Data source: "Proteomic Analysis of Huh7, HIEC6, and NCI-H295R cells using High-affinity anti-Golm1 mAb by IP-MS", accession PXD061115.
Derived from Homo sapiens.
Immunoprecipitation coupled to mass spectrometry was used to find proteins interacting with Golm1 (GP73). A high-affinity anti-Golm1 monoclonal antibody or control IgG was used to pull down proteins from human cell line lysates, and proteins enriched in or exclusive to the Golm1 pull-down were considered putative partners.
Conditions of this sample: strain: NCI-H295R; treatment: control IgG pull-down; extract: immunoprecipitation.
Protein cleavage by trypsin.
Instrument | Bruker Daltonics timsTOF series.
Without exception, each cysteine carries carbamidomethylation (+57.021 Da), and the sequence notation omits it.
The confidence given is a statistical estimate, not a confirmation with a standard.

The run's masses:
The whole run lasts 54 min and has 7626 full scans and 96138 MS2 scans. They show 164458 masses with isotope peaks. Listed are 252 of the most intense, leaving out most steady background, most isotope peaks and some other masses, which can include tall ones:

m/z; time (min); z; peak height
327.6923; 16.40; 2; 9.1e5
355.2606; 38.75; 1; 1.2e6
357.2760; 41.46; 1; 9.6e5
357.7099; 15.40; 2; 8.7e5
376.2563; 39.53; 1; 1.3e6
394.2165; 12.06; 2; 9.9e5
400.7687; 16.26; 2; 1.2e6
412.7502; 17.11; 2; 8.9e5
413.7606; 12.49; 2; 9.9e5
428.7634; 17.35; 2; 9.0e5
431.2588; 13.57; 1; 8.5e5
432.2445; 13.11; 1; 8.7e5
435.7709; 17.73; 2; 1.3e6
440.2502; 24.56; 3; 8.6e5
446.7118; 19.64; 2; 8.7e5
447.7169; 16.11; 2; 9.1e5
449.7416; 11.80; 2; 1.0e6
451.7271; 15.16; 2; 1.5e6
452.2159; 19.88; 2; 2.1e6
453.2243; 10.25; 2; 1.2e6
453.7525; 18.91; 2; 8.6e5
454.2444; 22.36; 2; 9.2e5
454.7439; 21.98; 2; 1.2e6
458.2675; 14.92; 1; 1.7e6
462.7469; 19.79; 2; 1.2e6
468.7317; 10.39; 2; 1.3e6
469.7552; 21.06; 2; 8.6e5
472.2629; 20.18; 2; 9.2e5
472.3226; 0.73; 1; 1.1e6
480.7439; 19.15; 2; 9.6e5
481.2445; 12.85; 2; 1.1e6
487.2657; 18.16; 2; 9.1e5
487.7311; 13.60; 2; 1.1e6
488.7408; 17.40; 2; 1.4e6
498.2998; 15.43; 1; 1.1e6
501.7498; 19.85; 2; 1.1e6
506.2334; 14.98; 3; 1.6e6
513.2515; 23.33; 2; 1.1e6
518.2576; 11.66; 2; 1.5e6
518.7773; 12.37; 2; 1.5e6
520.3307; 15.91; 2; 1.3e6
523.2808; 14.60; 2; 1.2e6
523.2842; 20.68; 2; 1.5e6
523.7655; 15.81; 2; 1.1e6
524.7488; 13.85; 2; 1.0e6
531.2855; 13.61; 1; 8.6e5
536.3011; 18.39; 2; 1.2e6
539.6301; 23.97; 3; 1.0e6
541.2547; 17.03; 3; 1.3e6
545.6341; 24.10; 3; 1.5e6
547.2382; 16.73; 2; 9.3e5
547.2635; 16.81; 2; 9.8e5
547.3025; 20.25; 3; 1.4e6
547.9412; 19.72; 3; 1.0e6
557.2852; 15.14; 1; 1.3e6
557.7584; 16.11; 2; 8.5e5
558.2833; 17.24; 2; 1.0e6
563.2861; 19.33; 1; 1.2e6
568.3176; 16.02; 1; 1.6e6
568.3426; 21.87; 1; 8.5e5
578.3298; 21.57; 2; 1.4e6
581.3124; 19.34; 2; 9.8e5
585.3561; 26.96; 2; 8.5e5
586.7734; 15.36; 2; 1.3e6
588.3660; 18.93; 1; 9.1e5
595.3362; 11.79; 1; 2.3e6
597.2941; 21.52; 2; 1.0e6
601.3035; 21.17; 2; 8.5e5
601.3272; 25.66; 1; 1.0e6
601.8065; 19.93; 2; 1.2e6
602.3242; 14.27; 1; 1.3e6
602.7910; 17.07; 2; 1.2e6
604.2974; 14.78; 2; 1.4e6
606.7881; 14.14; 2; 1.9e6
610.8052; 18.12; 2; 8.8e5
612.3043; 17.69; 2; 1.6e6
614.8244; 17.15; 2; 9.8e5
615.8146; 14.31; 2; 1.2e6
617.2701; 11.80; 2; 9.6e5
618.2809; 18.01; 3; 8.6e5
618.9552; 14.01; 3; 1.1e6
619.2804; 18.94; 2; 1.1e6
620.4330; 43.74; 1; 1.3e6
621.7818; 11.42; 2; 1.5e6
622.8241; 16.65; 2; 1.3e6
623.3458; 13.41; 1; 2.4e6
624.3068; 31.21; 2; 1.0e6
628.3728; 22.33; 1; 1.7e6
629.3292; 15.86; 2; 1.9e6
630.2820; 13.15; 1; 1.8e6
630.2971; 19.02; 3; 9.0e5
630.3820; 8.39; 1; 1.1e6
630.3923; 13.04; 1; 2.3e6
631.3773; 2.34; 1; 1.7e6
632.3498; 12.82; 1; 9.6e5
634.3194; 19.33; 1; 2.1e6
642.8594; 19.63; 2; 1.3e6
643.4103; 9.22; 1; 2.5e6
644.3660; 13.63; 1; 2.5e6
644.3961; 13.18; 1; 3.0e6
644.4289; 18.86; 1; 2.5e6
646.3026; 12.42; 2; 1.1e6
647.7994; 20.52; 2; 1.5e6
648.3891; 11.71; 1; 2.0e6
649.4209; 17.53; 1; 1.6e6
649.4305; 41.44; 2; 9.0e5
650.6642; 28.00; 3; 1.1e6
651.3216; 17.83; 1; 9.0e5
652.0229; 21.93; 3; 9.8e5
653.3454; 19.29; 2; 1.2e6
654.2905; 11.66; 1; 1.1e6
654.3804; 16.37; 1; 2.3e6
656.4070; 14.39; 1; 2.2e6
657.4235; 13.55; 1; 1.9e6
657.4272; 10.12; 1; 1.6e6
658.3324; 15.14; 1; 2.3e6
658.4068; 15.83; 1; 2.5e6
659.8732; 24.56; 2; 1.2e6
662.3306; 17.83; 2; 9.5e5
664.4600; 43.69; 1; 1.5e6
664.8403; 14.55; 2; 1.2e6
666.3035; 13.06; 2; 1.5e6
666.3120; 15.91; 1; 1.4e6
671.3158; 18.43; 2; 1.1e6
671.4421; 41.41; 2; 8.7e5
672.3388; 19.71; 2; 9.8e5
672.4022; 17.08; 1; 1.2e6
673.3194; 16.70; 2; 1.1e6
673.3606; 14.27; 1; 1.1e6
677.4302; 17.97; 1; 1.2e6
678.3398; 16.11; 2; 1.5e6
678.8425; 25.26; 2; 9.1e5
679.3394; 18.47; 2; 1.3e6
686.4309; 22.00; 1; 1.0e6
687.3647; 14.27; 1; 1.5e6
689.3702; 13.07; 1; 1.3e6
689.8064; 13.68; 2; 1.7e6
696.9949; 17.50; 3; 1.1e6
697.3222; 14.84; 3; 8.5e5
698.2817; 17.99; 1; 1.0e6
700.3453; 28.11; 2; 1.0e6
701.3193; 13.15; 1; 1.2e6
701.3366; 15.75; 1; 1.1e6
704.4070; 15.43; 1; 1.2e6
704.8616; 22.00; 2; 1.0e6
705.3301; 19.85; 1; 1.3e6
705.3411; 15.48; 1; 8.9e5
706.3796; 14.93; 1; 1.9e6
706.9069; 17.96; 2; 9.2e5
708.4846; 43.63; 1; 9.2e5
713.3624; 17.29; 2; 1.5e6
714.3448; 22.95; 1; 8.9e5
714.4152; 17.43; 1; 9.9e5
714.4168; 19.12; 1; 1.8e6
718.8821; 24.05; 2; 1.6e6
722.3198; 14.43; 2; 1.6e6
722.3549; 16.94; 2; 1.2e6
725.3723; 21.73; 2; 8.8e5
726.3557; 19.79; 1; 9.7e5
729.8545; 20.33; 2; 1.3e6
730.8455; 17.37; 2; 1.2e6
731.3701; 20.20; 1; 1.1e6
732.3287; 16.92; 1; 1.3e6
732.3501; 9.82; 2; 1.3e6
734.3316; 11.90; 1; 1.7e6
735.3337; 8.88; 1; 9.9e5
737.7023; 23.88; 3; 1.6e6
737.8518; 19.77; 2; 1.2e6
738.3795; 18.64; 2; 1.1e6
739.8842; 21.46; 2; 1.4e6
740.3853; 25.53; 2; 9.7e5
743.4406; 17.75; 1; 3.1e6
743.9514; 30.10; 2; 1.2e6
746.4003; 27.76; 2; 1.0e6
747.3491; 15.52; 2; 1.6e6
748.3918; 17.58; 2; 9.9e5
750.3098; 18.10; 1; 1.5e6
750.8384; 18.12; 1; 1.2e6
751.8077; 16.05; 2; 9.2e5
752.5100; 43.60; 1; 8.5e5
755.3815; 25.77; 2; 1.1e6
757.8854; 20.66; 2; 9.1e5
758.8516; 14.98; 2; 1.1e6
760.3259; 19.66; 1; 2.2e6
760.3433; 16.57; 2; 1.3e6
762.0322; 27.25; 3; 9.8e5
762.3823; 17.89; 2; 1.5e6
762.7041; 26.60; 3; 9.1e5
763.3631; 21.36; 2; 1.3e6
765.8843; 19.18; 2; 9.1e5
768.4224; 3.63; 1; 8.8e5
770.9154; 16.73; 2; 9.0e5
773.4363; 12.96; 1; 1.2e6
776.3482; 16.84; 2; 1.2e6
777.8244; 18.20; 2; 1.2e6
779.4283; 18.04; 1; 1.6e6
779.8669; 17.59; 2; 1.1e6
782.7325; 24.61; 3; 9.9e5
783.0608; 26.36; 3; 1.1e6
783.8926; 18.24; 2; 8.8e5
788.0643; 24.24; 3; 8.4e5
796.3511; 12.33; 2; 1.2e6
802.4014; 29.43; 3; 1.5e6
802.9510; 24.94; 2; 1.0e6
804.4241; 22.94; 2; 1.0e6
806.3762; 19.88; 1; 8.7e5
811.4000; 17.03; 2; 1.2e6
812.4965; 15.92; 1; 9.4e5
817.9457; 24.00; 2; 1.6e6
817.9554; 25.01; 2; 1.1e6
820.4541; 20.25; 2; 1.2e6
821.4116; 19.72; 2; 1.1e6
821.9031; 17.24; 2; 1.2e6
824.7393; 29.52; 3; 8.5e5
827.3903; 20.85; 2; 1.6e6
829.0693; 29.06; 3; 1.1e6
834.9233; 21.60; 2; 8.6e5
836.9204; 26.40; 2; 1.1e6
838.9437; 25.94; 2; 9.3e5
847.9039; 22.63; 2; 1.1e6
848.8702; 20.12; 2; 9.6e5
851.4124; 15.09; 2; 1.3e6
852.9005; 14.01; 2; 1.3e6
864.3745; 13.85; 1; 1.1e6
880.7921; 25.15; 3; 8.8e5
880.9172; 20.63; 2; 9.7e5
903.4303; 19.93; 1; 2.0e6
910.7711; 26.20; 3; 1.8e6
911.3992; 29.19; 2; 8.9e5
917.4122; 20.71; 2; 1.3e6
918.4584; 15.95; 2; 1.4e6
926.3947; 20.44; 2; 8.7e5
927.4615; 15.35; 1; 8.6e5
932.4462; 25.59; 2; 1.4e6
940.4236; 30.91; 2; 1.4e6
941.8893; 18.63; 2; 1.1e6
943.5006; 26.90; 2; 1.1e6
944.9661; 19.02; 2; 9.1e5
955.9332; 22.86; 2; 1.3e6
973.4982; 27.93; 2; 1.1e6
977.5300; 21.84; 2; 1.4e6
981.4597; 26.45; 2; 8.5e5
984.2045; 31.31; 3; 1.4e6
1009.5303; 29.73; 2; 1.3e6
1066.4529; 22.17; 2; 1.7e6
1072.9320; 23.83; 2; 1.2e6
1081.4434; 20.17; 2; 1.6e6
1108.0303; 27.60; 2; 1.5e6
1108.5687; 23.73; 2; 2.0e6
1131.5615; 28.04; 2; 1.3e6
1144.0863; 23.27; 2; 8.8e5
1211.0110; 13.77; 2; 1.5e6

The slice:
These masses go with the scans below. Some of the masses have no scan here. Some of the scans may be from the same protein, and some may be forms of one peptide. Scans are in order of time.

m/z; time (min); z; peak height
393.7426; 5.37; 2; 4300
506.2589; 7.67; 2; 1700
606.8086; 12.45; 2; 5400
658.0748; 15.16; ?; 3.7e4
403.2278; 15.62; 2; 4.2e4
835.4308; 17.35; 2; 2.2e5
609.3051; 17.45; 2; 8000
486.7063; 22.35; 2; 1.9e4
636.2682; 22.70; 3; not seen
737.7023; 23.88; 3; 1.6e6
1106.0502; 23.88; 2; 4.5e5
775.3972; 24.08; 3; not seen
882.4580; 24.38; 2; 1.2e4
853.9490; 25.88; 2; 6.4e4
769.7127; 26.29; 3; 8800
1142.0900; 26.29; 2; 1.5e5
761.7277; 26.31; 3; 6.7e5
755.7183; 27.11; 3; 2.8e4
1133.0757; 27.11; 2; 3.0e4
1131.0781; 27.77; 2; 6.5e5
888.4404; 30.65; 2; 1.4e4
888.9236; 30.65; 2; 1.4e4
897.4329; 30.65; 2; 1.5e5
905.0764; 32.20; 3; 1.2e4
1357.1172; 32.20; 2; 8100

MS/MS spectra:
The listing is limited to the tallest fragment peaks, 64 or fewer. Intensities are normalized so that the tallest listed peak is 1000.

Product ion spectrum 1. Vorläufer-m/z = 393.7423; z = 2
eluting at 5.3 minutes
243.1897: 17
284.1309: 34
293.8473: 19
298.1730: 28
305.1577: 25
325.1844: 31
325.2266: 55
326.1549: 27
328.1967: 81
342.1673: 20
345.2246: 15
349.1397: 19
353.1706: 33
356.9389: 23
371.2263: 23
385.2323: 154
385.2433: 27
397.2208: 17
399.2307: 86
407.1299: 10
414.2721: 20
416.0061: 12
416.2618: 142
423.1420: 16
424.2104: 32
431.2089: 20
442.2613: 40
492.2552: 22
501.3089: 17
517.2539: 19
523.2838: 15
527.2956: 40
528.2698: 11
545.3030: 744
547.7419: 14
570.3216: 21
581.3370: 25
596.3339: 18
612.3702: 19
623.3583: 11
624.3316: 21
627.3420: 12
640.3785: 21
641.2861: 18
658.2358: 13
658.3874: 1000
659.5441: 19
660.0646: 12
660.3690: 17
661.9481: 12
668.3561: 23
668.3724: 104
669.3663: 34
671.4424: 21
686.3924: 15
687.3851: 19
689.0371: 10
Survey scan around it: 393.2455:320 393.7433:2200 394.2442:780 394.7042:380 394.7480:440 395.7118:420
Peak assignments: 345.22 = y3 +GIR, 416.26 = y4 +A, 545.30 = y5 +E, 658.39 = y6 +L, 371.23 = b3 +KLE, 442.26 = b4 +A, 612.37 = b6 +GI, 328.20 = y3-NH3, 399.23 = y4-NH3, 527.30 = y5-H2O, 528.27 = y5-NH3, 640.38 = y6-H2O, 298.17 = b6-NH3++, 414.27 = a4, 385.23 = p-NH3++
Best hit: KLEAGIR
Certainty: very likely

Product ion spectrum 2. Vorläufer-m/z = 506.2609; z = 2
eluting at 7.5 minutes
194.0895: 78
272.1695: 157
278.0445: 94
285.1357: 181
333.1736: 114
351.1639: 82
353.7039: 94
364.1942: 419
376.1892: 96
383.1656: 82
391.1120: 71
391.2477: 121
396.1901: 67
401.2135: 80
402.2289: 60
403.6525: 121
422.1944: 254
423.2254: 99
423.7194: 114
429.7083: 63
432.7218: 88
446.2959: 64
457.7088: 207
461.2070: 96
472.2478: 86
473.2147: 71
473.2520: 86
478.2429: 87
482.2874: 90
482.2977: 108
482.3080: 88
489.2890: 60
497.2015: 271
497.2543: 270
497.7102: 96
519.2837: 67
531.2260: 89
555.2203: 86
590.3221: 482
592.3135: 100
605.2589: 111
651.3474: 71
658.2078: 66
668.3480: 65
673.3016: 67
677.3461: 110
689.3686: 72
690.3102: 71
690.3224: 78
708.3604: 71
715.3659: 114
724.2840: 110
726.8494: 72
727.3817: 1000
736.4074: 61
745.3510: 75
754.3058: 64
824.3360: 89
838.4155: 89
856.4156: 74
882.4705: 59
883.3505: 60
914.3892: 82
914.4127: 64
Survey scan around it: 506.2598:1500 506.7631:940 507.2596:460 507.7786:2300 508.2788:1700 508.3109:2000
Peak assignments: 376.19 = y4, 590.32 = y6 +TI, 727.38 = y7 +H, 364.19 = y7++, 432.72 = y8++ +H, 285.14 = b2 +FH, 422.19 = b3 +H, 472.25 = y5-NH3, 423.72 = y8-H2O++, 497.25 = p-H2O++
Best hit: FHHTIGGSR
Certainty: toss-up
From: Large ribosomal subunit protein eL15 (RPL15, P61313), if the peptide is right

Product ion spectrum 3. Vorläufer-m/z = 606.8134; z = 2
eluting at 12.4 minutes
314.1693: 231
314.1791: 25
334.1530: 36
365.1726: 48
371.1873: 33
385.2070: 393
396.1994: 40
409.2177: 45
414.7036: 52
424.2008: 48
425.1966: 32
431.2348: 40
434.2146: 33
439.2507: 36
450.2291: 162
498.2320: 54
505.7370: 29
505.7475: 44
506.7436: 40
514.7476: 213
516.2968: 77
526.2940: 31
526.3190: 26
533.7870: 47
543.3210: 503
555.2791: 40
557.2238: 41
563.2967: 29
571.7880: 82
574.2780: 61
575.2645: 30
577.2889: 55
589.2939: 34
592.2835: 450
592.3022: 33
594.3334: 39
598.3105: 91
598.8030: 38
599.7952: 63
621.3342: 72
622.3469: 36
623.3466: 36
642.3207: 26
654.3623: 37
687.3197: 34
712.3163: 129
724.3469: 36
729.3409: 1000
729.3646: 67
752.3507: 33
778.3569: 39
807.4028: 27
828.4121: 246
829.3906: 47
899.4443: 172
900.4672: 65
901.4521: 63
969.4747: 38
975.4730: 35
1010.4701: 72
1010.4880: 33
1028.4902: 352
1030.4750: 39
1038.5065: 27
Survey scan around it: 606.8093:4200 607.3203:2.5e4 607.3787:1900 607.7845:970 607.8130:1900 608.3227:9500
Peak assignments: 592.28 = y5, 729.34 = y6 +H, 365.17 = y6++, 828.41 = y7 +V, 414.70 = y7++, 899.44 = y8 +A, 450.23 = y8++, 1028.49 = y9 +E, 514.75 = y9++, 314.17 = b3 +AIE, 385.21 = b4 +A, 621.33 = b6 +VH, 1038.51 = b10, 574.28 = y5-H2O, 575.26 = y5-NH3, 712.32 = y6-NH3, 1010.49 = y9-H2O, 505.75 = y9-H2O++
Best hit: AIEAVHNTAMR
Certainty: very likely
From: NCK-interacting protein with SH3 domain (NCKIPSD, Q9NZQ3)

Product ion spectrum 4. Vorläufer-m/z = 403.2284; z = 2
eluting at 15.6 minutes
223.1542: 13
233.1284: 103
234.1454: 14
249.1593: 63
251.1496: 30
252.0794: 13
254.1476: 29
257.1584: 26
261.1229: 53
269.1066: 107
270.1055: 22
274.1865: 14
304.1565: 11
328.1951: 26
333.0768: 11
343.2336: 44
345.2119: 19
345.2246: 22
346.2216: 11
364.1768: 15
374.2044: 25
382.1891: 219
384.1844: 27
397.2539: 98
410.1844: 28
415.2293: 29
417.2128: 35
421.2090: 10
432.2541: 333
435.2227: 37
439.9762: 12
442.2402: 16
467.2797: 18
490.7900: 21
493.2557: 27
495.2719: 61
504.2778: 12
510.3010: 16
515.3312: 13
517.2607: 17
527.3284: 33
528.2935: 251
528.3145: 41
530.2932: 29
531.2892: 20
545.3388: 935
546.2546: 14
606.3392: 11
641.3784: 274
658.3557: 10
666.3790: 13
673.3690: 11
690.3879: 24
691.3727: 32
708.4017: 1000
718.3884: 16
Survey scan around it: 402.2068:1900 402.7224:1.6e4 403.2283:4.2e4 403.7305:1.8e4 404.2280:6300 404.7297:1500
Peak assignments: 274.19 = y2 +VR, 345.22 = y3 +A, 432.25 = y4 +S, 545.34 = y5 +L, 708.40 = y6 +Y, 261.12 = b2 +PY, 374.20 = b3 +L, 257.16 = y2-NH3, 328.20 = y3-NH3, 415.23 = y4-NH3, 527.33 = y5-H2O, 528.31 = y5-NH3, 690.39 = y6-H2O, 691.37 = y6-NH3, 233.13 = a2, 435.22 = int(YLSA)
Best hit: PYLSAVR
Certainty: near certain
From: Actin-related protein 2/3 complex subunit 4 (ARPC4, P59998)

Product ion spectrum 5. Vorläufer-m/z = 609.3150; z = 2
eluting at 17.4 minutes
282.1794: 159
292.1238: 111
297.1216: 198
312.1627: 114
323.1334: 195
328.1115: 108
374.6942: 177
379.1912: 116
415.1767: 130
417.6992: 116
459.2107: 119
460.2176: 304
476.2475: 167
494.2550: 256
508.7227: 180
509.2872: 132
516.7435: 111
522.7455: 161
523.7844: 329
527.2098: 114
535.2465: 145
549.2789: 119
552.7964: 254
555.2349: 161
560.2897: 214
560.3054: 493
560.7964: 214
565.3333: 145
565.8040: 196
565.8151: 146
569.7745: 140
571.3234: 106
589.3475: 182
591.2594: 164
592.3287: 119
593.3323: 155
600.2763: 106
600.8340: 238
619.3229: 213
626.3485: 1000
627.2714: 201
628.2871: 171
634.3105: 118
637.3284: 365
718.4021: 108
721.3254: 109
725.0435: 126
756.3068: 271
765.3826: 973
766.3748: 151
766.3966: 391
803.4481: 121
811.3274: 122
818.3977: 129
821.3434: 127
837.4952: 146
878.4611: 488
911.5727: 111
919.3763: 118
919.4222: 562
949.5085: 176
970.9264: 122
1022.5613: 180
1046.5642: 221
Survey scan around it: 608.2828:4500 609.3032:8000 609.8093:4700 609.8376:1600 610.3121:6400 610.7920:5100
Peak assignments: 637.33 = y5, 765.38 = y6 +Q, 878.46 = y7 +L, 949.51 = y8 +A, 1046.56 = y9 +P, 523.78 = y9++, 619.32 = y5-H2O, 323.13 = b4-NH3, 282.18 = int(PAL)
Best hit: NGPALQEAYVR
Certainty: very likely
From: Drebrin-like protein (DBNL, Q9UJU6)

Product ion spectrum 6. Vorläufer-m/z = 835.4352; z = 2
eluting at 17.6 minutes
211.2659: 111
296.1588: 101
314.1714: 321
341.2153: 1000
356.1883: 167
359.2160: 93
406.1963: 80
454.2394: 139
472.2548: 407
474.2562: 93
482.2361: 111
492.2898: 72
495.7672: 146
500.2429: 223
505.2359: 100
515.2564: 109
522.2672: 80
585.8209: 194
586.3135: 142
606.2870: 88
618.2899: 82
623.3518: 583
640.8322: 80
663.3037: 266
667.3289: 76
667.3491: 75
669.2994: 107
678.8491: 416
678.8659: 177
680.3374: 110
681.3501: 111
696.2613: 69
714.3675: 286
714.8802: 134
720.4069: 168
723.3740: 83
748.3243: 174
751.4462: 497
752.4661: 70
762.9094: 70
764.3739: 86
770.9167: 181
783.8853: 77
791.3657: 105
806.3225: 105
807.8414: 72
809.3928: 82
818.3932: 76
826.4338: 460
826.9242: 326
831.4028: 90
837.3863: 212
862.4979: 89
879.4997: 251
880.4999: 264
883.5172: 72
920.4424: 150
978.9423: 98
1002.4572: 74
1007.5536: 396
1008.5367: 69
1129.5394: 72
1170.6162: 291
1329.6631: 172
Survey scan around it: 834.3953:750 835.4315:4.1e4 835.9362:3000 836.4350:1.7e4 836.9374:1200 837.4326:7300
Peak assignments: 341.22 = y3 +PPK, 623.35 = y6 +PGQ, 751.45 = y7 +K, 879.50 = y8 +Q, 1007.55 = y9 +Q, 1170.62 = y10 +Y, 585.82 = y10++, 678.85 = y11++ +W, 714.37 = y12++ +A, 770.92 = y13++ +L, 314.17 = b3 +ELA, 500.24 = b4 +W, 663.30 = b5 +Y, 791.37 = b6 +Q, 1329.66 = b11, 495.77 = y9-NH3++, 296.16 = b3-H2O, 482.24 = b4-H2O, 515.26 = b8-H2O++, 472.25 = a4, 826.43 = p-H2O++, 826.92 = p-NH3++, 880.50 = y8 M+1
Best hit: ELAWYQQKPGQPPK
Certainty: near certain

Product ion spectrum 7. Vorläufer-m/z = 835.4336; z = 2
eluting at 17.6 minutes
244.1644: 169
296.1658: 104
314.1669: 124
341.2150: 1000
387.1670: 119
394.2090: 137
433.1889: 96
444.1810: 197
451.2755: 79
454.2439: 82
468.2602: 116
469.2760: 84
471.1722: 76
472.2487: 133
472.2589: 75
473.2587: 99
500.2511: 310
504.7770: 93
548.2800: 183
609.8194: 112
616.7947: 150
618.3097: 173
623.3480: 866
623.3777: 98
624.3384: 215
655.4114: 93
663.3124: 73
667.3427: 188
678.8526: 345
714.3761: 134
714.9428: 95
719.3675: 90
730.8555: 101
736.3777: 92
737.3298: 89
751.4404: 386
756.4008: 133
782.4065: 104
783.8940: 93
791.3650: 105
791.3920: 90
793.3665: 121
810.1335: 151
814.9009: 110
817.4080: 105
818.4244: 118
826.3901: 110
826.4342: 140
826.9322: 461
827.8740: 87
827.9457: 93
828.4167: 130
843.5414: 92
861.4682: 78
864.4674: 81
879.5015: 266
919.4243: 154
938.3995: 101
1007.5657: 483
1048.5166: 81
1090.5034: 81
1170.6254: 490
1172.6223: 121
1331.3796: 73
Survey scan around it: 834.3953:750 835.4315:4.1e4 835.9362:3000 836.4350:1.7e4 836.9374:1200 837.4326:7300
The same precursor as scan 6 and at about the same time. The peaks in common include scan 6's y3, y6, y7, y8, y9, y10, y11++ and y12++.
Peak assignments: 244.16 = y2 +PK, 341.22 = y3 +P, 469.28 = y4 +Q, 623.35 = y6 +PG, 751.44 = y7 +K, 879.50 = y8 +Q, 1007.57 = y9 +Q, 1170.63 = y10 +Y, 678.85 = y11++ +W, 714.38 = y12++ +A, 314.17 = b3 +ELA, 500.25 = b4 +W, 663.31 = b5 +Y, 791.37 = b6 +Q, 919.42 = b7 +Q, 826.43 = p-H2O++, 826.93 = p-NH3++, 548.28 = int(YQQK)
Best hit: ELAWYQQKPGQPPK
Certainty: near certain

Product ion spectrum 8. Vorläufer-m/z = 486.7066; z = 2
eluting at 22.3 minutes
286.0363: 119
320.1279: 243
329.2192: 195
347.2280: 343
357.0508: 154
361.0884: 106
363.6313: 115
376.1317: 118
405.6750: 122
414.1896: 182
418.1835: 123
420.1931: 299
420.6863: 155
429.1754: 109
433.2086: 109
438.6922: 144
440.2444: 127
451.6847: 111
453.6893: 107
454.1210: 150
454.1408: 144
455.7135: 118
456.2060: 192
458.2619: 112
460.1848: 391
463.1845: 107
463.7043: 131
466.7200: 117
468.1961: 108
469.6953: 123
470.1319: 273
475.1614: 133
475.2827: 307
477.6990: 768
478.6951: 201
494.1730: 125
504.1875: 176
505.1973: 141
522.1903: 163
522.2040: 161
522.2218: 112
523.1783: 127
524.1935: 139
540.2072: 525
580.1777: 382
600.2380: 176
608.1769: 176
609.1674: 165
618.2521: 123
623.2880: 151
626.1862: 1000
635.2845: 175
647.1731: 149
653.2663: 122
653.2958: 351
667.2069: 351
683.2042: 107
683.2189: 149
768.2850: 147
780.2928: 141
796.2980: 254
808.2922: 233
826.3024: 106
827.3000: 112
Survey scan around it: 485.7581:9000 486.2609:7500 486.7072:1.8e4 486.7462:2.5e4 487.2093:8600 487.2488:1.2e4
Peak assignments: 540.21 = y4, 320.13 = b3 +SMT, 433.21 = b4 +L, 653.30 = b6 +GY, 522.20 = y4-H2O, 635.28 = b6-H2O, 477.70 = p-H2O++
Best hit: SMTLGYWD
Certainty: long shot
From: Glutathione S-transferase Mu 4 (GSTM4, Q03013), if the peptide is right

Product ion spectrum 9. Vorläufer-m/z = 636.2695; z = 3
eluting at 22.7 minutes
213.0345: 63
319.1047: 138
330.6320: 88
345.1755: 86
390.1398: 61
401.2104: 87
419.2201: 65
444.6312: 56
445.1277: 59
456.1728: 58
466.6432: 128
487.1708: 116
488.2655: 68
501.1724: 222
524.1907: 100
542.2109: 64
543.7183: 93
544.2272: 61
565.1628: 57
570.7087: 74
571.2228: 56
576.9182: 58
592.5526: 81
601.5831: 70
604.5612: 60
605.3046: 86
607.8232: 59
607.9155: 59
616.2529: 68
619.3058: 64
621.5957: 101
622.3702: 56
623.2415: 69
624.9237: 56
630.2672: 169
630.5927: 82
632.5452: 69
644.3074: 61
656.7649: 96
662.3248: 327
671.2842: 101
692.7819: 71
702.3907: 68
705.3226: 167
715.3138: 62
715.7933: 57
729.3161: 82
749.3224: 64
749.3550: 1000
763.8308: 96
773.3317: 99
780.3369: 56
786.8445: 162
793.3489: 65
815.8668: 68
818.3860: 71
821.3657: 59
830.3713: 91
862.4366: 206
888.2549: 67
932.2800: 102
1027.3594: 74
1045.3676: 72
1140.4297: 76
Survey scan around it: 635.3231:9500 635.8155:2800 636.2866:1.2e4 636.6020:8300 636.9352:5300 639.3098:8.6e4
Peak assignments: 419.22 = y4, 605.30 = y5 +W, 662.32 = y6 +G, 749.36 = y7 +S, 862.44 = y8 +I, 488.27 = y9++ +L, 830.37 = y16++, 319.10 = b3 +SCA, 390.14 = b4 +A, 932.28 = b9, 1045.37 = b10 +L, 345.18 = y3-NH3, 401.21 = y4-H2O, 644.31 = y6-H2O, 715.31 = y13-NH3++, 821.37 = y16-H2O++, 1027.36 = b10-H2O, 1140.43 = b11-H2O, 630.27 = p-H2O+++, 630.59 = p-NH3+++
Best hit: SCAAAGTECLISGWGNTK with an aluminium ion in place of three protons (+23.958 Da); the site is not settled
Certainty: very likely
From: Trypsin (P00761, Sus scrofa), a common contaminant

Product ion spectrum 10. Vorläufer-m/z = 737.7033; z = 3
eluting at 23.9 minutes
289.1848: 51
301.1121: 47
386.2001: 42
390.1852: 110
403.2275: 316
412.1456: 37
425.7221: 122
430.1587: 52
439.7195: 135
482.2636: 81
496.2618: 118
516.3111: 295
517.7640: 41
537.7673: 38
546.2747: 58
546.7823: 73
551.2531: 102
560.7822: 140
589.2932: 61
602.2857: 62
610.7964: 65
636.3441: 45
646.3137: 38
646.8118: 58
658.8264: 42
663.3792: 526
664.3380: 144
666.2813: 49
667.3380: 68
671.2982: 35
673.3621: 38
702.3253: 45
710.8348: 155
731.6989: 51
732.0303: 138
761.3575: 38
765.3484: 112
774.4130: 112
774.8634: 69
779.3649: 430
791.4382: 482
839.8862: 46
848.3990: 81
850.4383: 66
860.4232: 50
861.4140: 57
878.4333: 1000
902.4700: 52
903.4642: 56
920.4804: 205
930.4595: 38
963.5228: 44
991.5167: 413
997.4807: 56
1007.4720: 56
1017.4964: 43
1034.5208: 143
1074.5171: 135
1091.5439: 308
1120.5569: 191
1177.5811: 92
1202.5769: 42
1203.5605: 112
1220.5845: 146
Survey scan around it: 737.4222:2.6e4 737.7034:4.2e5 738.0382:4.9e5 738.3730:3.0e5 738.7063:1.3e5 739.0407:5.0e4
Peak assignments: 289.18 = y3 +AAK, 403.23 = y4 +N, 516.31 = y5 +I, 663.38 = y6 +F, 791.44 = y7 +Q, 920.48 = y8 +E, 1034.52 = y9 +N, 517.76 = y9++, 1091.54 = y10 +G, 546.27 = y10++, 1220.58 = y11 +E, 610.80 = y11++, 667.34 = y12++ +L, 551.25 = b5, 664.34 = b6 +I, 779.36 = b7 +D, 390.19 = b7++, 878.43 = b8 +V, 439.72 = b8++, 991.52 = b9 +L, 496.26 = b9++, 1120.56 = b10 +E, 560.78 = b10++, 1177.58 = b11 +G, 589.29 = b11++, 646.31 = b12++ +N, 710.83 = b13++ +E, 774.86 = b14++ +Q, 848.40 = b15++ +F, 997.48 = b18++ +INA, 386.20 = y4-NH3, 774.41 = y7-NH3, 902.47 = y8-H2O, 1017.50 = y9-NH3, 1074.52 = y10-NH3, 537.77 = y10-NH3++, 1202.58 = y11-H2O, 1203.56 = y11-NH3, 602.29 = y11-NH3++, 658.83 = y12-NH3++, 761.36 = b7-H2O, 860.42 = b8-H2O, 861.41 = b8-NH3, 702.33 = b13-NH3++, 839.89 = b15-NH3++, 636.34 = a6, 850.44 = a8, 963.52 = a9, 731.70 = p-H2O+++, 732.03 = p-NH3+++, 301.11 = int(EGN), 646.81 = b12++ M+1
Best hit: LGEHNIDVLEGNEQFINAAK
Certainty: near certain
From: Trypsin (P00761, Sus scrofa), a common contaminant

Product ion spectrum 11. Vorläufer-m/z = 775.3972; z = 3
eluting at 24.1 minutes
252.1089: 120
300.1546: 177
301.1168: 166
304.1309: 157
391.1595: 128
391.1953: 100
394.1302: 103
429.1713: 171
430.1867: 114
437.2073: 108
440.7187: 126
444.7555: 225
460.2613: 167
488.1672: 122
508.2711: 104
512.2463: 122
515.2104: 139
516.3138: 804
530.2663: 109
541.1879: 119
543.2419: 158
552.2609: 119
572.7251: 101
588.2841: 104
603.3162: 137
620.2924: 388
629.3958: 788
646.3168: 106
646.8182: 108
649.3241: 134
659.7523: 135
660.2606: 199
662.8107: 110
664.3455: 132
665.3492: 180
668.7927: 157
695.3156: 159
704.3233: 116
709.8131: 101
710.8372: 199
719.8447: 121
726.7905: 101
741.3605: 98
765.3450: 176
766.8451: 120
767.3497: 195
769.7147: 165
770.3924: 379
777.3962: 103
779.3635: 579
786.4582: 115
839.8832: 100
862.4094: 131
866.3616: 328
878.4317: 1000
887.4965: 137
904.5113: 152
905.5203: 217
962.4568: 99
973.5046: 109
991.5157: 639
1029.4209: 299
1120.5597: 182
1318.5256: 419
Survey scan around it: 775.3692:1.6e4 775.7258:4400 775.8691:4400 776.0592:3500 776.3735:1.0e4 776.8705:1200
Relative to scan 10, the neutral mass is about 113.08 Da heavier. Recurring here: that scan's b6, b7, b8, b9, b10, b12++ and b13++. Shifted by that mass: scan 10's y4 to 516.31 (y5 here), y5 to 629.40 (y6 here), y7 to 904.51 (y8 here).
Peak assignments: 516.31 = y5, 629.40 = y6 +I, 904.51 = y8 +QF, 300.15 = b3 +LGE, 437.21 = b4 +H, 664.35 = b6 +NI, 779.36 = b7 +D, 878.43 = b8 +V, 991.52 = b9 +L, 1120.56 = b10 +E, 646.32 = b12++ +GN, 710.84 = b13++ +E, 887.50 = y8-NH3, 973.50 = b9-H2O, 839.88 = b15-NH3++, 769.71 = p-NH3+++, 252.11 = int(HN), 429.17 = int(GNEQ), 646.82 = b12++ M+1
Best hit: LGEHNIDVLEGNEQFINAAKI
Certainty: near certain
From: Trypsin (P00761, Sus scrofa), a common contaminant

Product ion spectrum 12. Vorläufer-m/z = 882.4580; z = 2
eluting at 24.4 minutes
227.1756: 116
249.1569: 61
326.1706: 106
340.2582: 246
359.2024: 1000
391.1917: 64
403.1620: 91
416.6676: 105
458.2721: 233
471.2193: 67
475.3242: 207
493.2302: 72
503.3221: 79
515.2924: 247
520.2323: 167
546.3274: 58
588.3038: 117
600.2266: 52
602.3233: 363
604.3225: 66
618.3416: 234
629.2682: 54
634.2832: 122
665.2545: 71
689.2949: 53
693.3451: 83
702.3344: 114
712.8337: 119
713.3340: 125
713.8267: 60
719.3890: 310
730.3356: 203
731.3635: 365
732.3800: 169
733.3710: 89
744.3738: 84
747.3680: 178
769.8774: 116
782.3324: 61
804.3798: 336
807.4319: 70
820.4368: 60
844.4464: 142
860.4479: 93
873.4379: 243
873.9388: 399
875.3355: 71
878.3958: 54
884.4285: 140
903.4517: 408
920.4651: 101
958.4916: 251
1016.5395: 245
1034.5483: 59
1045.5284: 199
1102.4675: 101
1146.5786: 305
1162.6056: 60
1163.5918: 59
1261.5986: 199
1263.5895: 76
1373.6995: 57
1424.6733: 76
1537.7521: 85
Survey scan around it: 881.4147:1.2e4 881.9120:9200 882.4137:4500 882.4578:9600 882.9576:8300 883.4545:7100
Peak assignments: no ion series assigned
Best hit: unidentified

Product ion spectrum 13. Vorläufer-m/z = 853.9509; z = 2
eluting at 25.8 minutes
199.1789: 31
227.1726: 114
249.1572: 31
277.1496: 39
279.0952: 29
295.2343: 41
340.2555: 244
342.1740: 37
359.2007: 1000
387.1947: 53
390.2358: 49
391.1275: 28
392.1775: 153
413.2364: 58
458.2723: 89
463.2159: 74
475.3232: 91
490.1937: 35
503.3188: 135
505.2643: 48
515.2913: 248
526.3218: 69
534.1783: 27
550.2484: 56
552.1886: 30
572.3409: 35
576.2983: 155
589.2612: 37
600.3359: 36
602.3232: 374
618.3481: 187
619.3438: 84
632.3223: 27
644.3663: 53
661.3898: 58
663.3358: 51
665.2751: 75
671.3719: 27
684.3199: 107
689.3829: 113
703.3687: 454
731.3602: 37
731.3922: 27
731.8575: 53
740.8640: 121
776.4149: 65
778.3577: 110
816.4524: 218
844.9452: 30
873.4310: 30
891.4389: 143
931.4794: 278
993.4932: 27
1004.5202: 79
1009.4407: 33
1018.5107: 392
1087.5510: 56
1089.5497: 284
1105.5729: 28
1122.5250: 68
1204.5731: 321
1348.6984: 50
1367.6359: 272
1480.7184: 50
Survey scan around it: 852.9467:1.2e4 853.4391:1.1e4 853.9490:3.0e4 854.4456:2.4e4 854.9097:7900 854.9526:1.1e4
Peak assignments: 359.20 = y3 +PSR, 458.27 = y4 +V, 515.29 = y5 +G, 602.32 = y6 +S, 731.36 = y7 +E, 931.48 = y9 +SL, 1018.51 = y10 +S, 1089.55 = y11 +A, 1204.57 = y12 +D, 1367.64 = y13 +Y, 684.32 = y13++, 1480.72 = y14 +I, 740.86 = y14++, 227.17 = b2 +LL, 340.26 = b3 +I, 503.32 = b4 +Y, 618.35 = b5 +D, 689.38 = b6 +A, 776.41 = b7 +S, 1105.57 = b10 +SLE, 1348.70 = b13 +SGV, 342.17 = y3-NH3, 731.86 = y14-H2O++, 600.34 = b5-H2O, 671.37 = b6-H2O, 1087.55 = b10-H2O, 199.18 = a2, 475.32 = a4, 661.39 = a6, 844.95 = p-H2O++, 279.10 = int(YD), 390.24 = int(LIY), 392.18 = int(IYD), 463.22 = int(IYDA), 505.26 = int(LIYD)
Best hit: LLIYDASSLESGVPSR
Certainty: near certain
From: Immunoglobulin kappa variable 1D-13 (IGKV1D-13, A0A0B4J2D9)

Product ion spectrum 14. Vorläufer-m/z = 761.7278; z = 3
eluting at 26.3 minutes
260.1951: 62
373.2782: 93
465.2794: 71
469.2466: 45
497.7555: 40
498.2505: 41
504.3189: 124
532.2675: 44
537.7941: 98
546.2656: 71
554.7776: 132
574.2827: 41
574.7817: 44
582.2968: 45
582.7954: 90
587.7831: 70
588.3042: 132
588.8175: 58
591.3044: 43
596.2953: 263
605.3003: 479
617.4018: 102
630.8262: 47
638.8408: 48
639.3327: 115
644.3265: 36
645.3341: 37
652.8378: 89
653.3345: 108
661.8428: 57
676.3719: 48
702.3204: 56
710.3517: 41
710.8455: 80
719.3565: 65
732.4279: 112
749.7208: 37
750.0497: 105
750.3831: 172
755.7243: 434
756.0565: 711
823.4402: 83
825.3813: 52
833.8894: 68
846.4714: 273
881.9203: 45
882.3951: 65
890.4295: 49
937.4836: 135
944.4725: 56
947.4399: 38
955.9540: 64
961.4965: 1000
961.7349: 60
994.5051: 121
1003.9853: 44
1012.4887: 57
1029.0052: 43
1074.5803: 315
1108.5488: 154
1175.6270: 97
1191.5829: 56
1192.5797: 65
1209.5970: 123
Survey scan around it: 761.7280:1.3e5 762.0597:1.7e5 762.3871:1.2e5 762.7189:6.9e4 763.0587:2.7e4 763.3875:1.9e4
Peak assignments: 260.20 = y2 +IK, 373.28 = y3 +L, 504.32 = y4 +M, 617.40 = y5 +I, 732.43 = y6 +D, 846.47 = y7 +N, 961.50 = y8 +D, 1074.58 = y9 +L, 537.79 = y9++, 1175.63 = y10 +T, 645.33 = y11++ +N, 1029.01 = y18++, 465.28 = b4, 676.37 = b6 +PN, 823.44 = b7 +F, 937.48 = b8 +N, 469.25 = b8++, 994.51 = b9 +G, 497.76 = b9++, 1108.55 = b10 +N, 554.78 = b10++, 1209.60 = b11 +T, 605.30 = b11++, 661.84 = b12++ +L, 719.36 = b13++ +D, 833.89 = b15++ +ND, 890.43 = b16++ +I, 955.95 = b17++ +M, 1012.49 = b18++ +L, 944.47 = y8-NH3, 546.27 = b10-NH3++, 1191.58 = b11-H2O, 596.30 = b11-H2O++, 652.84 = b12-H2O++, 653.33 = b12-NH3++, 710.35 = b13-H2O++, 710.85 = b13-NH3++, 825.38 = b15-NH3++, 881.92 = b16-NH3++, 947.44 = b17-NH3++, 1003.99 = b18-NH3++, 755.72 = p-H2O+++, 756.06 = p-NH3+++, 1192.58 = b11-H2O M+1
Best hit: IITHPNFNGNTLDNDIMLIK
Certainty: near certain
From: Trypsin (P00761, Sus scrofa), a common contaminant

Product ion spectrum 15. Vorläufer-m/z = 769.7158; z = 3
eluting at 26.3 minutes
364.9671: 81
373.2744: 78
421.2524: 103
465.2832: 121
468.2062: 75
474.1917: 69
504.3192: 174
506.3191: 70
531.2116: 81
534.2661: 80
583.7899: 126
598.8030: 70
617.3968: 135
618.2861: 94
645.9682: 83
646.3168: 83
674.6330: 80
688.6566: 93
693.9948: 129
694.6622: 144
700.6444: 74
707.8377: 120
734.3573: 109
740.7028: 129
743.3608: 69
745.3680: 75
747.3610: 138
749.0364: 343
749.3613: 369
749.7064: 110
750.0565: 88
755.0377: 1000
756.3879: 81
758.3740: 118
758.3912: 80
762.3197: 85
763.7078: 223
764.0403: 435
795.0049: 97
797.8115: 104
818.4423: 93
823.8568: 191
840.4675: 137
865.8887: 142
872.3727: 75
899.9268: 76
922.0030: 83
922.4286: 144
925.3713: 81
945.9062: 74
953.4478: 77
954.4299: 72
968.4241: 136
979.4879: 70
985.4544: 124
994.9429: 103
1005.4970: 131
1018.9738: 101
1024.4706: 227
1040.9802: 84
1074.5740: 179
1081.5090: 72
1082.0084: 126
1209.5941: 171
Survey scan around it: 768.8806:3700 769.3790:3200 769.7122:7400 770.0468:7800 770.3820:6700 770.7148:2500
Peak assignments: 373.27 = y3 +LIK, 504.32 = y4 +M, 617.40 = y5 +I, 756.39 = y6 +D[Cation:Al], 985.45 = y8 +DN, 1040.98 = y18++, 465.28 = b4, 1209.59 = b11, 1024.47 = b18++, 968.42 = y8-NH3, 1081.51 = y9-NH3, 763.71 = p-H2O+++, 764.04 = p-NH3+++
Best hit: IITHPNFNGNTLDNDIMLIK plus an aluminium ion in place of three protons (+23.958 Da), site not determined
Certainty: toss-up
From: Trypsin (P00761, Sus scrofa), a common contaminant, if the peptide is right

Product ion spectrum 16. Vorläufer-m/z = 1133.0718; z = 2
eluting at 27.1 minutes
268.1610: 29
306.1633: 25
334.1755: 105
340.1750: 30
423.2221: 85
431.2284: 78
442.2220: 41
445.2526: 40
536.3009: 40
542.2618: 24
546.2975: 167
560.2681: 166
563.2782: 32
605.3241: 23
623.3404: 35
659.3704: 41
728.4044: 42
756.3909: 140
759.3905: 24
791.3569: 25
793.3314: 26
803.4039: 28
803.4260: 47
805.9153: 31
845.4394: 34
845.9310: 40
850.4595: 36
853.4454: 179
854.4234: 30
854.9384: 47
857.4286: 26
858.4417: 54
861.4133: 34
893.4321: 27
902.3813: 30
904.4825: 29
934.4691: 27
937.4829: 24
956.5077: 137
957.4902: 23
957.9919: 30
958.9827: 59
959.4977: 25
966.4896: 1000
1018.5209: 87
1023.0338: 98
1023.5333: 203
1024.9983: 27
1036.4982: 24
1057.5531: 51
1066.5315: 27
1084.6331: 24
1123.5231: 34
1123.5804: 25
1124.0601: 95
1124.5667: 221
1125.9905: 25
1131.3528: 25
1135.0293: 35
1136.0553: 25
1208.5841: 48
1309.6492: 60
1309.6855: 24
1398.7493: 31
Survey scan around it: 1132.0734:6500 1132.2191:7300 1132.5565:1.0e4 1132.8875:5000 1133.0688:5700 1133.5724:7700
Peak assignments: 445.25 = y4, 546.30 = y5 +T, 904.48 = y9, 1018.52 = y10 +N, 1309.65 = y12 +TW[Trp->Kynurenin], 853.45 = y16++, 966.49 = y18++ +PE, 1023.03 = y19++ +L, 334.18 = b3 +GYL, 431.23 = b4 +P, 560.27 = b5 +E, 756.39 = b7 +PV, 857.43 = b8 +T, 956.51 = b9 +V, 1057.55 = b10 +T, 957.49 = y18-H2O++, 542.26 = b5-H2O, 1124.06 = p-H2O++, 1124.57 = p-NH3++, 423.22 = int(PEPV), 623.34 = int(PEPVTV), 957.99 = y18-H2O++ M+1, 1023.53 = y19++ M+1
Best hit: GYLPEPVTVTW[Trp->Kynurenin]NSGTLTNGVR
Certainty: very likely

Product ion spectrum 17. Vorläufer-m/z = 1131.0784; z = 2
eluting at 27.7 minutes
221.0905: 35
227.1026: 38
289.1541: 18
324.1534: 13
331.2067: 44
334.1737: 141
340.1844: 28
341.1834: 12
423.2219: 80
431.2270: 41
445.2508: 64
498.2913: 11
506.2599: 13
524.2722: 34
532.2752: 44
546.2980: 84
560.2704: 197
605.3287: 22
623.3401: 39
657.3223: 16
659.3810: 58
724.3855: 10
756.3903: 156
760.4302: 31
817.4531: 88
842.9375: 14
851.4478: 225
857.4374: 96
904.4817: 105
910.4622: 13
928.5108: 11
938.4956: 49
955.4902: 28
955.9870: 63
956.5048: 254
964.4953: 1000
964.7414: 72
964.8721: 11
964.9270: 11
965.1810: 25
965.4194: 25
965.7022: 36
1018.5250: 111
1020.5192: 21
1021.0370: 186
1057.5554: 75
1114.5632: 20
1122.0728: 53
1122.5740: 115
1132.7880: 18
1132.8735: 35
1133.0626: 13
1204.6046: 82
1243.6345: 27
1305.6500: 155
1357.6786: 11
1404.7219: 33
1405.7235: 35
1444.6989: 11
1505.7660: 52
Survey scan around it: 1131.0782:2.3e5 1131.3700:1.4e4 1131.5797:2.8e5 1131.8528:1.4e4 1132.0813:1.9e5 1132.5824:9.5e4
Relative to scan 16, the neutral mass is about 3.99 Da lighter. Shared peaks include scan 16's b7, b8, b9, b10, y4, y5, y9 and y10. Moved by the same mass, divided by the ion's charge: scan 16's y12 to 1305.65, y16++ to 851.45, y18++ to 964.50, y19++ to 1021.04.
Peak assignments: 331.21 = y3 +GVR, 445.25 = y4 +N, 546.30 = y5 +T, 659.38 = y6 +L, 760.43 = y7 +T, 817.45 = y8 +G, 904.48 = y9 +S, 1018.53 = y10 +N, 1204.60 = y11 +W, 1305.65 = y12 +T, 1404.72 = y13 +V, 1505.77 = y14 +T, 851.45 = y16++ +PV, 964.50 = y18++ +PE, 1021.04 = y19++ +L, 221.09 = b2 +GY, 334.17 = b3 +L, 431.23 = b4 +P, 560.27 = b5 +E, 657.32 = b6 +P, 756.39 = b7 +V, 857.44 = b8 +T, 956.50 = b9 +V, 1057.56 = b10 +T, 1243.63 = b11 +W, 1357.68 = b12 +N, 1444.70 = b13 +S, 842.94 = y16-NH3++, 955.49 = y18-H2O++, 955.99 = y18-NH3++, 938.50 = b9-H2O, 532.28 = a5, 928.51 = a9, 1122.07 = p-H2O++, 1122.57 = p-NH3++, 227.10 = int(PE), 324.15 = int(PEP), 340.18 = int(LPE), 423.22 = int(PEPV), 498.29 = int(PVTVT), 524.27 = int(PEPVT), 623.34 = int(PEPVTV), 1405.72 = y13 M+1
Best hit: GYLPEPVTVTWNSGTLTNGVR
Certainty: near certain

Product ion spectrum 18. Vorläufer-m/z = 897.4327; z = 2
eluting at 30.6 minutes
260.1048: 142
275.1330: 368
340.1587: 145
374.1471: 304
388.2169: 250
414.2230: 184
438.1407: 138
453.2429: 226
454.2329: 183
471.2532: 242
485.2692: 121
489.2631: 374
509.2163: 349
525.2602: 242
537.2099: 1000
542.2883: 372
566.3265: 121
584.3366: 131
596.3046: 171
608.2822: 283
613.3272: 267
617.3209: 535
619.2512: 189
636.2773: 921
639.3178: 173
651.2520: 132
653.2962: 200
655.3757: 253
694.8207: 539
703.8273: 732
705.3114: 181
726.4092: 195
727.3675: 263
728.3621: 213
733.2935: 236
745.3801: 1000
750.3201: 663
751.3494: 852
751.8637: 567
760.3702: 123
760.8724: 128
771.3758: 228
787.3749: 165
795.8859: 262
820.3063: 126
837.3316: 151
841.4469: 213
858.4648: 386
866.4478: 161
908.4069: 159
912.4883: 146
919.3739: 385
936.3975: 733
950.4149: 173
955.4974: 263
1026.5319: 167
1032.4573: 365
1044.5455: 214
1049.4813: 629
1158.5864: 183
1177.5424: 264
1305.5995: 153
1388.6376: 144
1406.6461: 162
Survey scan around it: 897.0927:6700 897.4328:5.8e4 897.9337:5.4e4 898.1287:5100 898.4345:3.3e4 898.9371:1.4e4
Peak assignments: 275.13 = y3 +AAN, 388.22 = y4 +I, 489.26 = y5 +T, 617.32 = y6 +Q, 745.38 = y7 +Q, 858.46 = y8 +I, 1044.55 = y9 +W, 1158.59 = y10 +N, 260.10 = b2 +VC, 374.15 = b3 +N, 537.21 = b4 +Y, 636.28 = b5 +V, 750.32 = b6 +N, 936.40 = b7 +W, 1049.48 = b8 +I, 1177.54 = b9 +Q, 1305.60 = b10 +Q, 1406.65 = b11 +T, 471.25 = y5-H2O, 727.37 = y7-H2O, 1026.53 = y9-H2O, 619.25 = b5-NH3, 733.29 = b6-NH3, 919.37 = b7-NH3, 1032.46 = b8-NH3, 1388.64 = b11-H2O, 509.22 = a4, 608.28 = a5, 908.41 = a7, 438.14 = int(CNY)
Best hit: VCNYVNWIQQTIAAN
Certainty: near certain
From: Trypsin (P00761, Sus scrofa), a common contaminant

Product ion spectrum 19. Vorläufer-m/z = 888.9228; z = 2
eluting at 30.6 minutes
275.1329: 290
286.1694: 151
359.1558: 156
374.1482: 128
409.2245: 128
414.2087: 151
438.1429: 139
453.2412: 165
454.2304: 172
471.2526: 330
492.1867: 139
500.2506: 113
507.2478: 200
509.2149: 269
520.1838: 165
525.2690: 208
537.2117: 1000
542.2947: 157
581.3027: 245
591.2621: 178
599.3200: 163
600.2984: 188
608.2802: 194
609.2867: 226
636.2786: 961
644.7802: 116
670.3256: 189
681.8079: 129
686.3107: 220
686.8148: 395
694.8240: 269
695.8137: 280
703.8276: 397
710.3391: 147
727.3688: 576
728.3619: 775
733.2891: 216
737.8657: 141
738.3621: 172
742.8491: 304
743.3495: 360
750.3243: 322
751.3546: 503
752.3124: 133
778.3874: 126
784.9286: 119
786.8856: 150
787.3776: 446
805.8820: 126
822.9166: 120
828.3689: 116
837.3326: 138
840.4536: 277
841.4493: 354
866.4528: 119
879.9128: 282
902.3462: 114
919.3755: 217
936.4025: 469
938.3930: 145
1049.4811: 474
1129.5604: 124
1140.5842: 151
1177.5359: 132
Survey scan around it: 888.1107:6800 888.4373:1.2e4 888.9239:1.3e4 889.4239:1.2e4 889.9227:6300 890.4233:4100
Peak assignments: 275.13 = y3 +AAN, 600.30 = y6 +Q[Ammonia-loss]TI, 728.36 = y7 +Q, 841.45 = y8 +I, 374.15 = b3 +VCN, 537.21 = b4 +Y, 636.28 = b5 +V, 750.32 = b6 +N, 936.40 = b7 +W, 1049.48 = b8 +I, 1177.54 = b9 +Q, 471.25 = y5-H2O, 710.34 = y7-H2O, 520.18 = b4-NH3, 733.29 = b6-NH3, 919.38 = b7-NH3, 509.21 = a4, 879.91 = p-H2O++, 438.14 = int(CNY), 454.23 = int(IQQ[Ammonia-loss]T)
Best hit: VCNYVNWIQQ[Ammonia-loss]TIAAN
Certainty: toss-up
Close rivals: VCNYVNWIQ[Ammonia-loss]QTIAAN (long shot); VCNYVNWIQQTIAAN[Ammonia-loss] (long shot)
The doubt is over which residue is modified.
From: Trypsin (P00761, Sus scrofa), a common contaminant, if the peptide is right

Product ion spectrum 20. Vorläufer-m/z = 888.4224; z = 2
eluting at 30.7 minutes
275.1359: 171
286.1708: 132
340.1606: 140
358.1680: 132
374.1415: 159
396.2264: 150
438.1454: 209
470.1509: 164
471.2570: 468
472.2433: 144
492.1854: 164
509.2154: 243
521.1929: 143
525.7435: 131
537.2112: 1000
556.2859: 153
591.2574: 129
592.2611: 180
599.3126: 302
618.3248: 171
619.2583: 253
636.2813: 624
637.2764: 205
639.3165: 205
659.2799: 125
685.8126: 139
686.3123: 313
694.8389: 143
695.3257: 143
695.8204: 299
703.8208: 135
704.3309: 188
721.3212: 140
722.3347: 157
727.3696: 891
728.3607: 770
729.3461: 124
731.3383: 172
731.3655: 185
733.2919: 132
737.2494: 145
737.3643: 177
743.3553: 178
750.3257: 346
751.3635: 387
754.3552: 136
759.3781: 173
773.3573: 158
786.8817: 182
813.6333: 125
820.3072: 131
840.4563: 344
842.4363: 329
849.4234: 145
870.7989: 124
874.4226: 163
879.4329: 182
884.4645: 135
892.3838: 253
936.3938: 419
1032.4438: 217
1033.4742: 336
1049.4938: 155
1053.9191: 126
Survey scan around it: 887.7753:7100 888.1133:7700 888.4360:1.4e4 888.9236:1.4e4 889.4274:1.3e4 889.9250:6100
Against scan 18, this peptide measures about 18.02 Da lighter. The peaks in common include scan 18's b4, b5, b6, b7, b8 and y3. Shifted by that mass: scan 18's y6 to 599.31, y7 to 727.37, y8 to 840.46.
Peak assignments: 275.14 = y3 +AAN, 471.26 = y5 +T[Dehydrated]I, 599.31 = y6 +Q, 727.37 = y7 +Q, 840.46 = y8 +I, 537.21 = b4, 636.28 = b5 +V, 750.33 = b6 +N, 936.39 = b7 +W, 1049.49 = b8 +I, 619.26 = b5-NH3, 733.29 = b6-NH3, 1032.44 = b8-NH3, 509.22 = a4, 879.43 = p-H2O++, 340.16 = int(QQT[Dehydrated]), 396.23 = int(QT[Dehydrated]IA), 438.15 = int(CNY), 556.29 = int(WIQQ)
Best hit: VCNYVNWIQQT[Dehydrated]IAAN
Certainty: very likely
From: Trypsin (P00761, Sus scrofa), a common contaminant

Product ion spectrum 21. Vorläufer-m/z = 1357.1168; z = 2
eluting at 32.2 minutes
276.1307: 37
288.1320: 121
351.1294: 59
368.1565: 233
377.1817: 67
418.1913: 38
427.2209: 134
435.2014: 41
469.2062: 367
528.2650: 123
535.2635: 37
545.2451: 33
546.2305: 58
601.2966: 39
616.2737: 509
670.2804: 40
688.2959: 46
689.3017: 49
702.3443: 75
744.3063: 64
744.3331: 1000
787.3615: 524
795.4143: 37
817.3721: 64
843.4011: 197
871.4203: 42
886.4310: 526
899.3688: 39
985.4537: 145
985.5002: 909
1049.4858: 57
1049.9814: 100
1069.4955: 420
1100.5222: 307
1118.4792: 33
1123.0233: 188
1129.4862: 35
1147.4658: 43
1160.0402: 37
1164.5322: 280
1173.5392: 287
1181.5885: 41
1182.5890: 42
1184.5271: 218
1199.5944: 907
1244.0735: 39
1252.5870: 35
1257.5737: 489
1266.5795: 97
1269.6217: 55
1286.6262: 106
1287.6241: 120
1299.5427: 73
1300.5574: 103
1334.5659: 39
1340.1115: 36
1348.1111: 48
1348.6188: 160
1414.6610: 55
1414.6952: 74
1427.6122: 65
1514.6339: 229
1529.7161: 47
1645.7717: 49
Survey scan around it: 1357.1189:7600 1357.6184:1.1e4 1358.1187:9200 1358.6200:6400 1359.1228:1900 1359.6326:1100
Peak assignments: 368.16 = y2 +WY, 469.21 = y3 +T, 616.27 = y4 +F, 744.33 = y5 +Q, 843.40 = y6 +V, 1069.50 = y8 +PE, 1184.53 = y9 +D, 1299.54 = y10 +D, 1427.61 = y11 +Q, 1514.63 = y12 +S, 427.22 = b4, 528.27 = b5 +T, 688.30 = b6 +C, 787.36 = b7 +V, 886.43 = b8 +V, 985.50 = b9 +V, 1100.52 = b10 +D, 1199.59 = b11 +V, 1286.63 = b12 +S, 1414.70 = b13 +Q, 1529.72 = b14 +D, 670.28 = b6-H2O, 1181.59 = b11-H2O, 1348.11 = p-H2O++, 1348.62 = p-NH3++, 288.13 = int(TW), 377.18 = int(QFT), 435.20 = int(FTW), 601.30 = int(PEVQF), 702.34 = int(PEVQFT), 1182.59 = b11-H2O M+1, 1287.62 = b12 M+1, 1300.56 = y10 M+1
Best hit: TPEVTCVVVDVSQDDPEVQFTWY
Certainty: near certain

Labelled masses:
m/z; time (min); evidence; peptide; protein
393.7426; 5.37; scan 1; KLEAGIR; -
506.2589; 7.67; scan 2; FHHTIGGSR (only a guess); RPL15, if the peptide is right
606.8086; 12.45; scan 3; AIEAVHNTAMR; NCKIPSD
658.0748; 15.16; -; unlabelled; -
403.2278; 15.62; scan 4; PYLSAVR; ARPC4
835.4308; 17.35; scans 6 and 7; ELAWYQQKPGQPPK; -
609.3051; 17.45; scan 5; NGPALQEAYVR; DBNL
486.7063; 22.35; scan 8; SMTLGYWD (only a guess); GSTM4, if the peptide is right
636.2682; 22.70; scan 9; SCAAAGTECLISGWGNTK + an aluminium ion in place of three protons (+23.958 Da) (site open); Trypsin (P00761) of Sus scrofa, a contaminant
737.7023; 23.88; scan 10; LGEHNIDVLEGNEQFINAAK; Trypsin (P00761) of Sus scrofa, a contaminant
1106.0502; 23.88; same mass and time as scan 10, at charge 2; LGEHNIDVLEGNEQFINAAK; Trypsin (P00761) of Sus scrofa, a contaminant
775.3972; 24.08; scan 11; LGEHNIDVLEGNEQFINAAKI; Trypsin (P00761) of Sus scrofa, a contaminant
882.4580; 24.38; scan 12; unlabelled; -
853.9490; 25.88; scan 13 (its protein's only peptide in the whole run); LLIYDASSLESGVPSR; IGKV1D-13 (rests on one peptide)
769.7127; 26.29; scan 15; IITHPNFNGNTLDNDIMLIK with an aluminium ion in place of three protons (+23.958 Da) (unlocalised) (only a guess); Trypsin (P00761) of Sus scrofa, a contaminant, if the peptide is right
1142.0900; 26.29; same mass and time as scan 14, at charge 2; IITHPNFNGNTLDNDIMLIK; Trypsin (P00761) of Sus scrofa, a contaminant
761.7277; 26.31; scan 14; IITHPNFNGNTLDNDIMLIK; Trypsin (P00761) of Sus scrofa, a contaminant
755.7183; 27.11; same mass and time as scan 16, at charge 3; GYLPEPVTVTW[Trp->Kynurenin]NSGTLTNGVR; -
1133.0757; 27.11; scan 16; GYLPEPVTVTW[Trp->Kynurenin]NSGTLTNGVR; -
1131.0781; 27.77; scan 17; GYLPEPVTVTWNSGTLTNGVR; -
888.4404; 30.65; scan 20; VCNYVNWIQQT[Dehydrated]IAAN; Trypsin (P00761) of Sus scrofa, a contaminant
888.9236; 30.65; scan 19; VCNYVNWIQQ[Ammonia-loss]TIAAN (only a guess); Trypsin (P00761) of Sus scrofa, a contaminant, if the peptide is right
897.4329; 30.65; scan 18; VCNYVNWIQQTIAAN; Trypsin (P00761) of Sus scrofa, a contaminant
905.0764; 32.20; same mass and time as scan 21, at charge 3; TPEVTCVVVDVSQDDPEVQFTWY; -
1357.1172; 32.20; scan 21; TPEVTCVVVDVSQDDPEVQFTWY; -

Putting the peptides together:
- Scans 9, 10, 11, 14, 18 and 20: 5 peptides of Trypsin (P00761, Sus scrofa), a common contaminant. These scans cover residues 58-97, 116-133 and 217-231 of its 231 residues. Scans 15 and 19 may belong here too.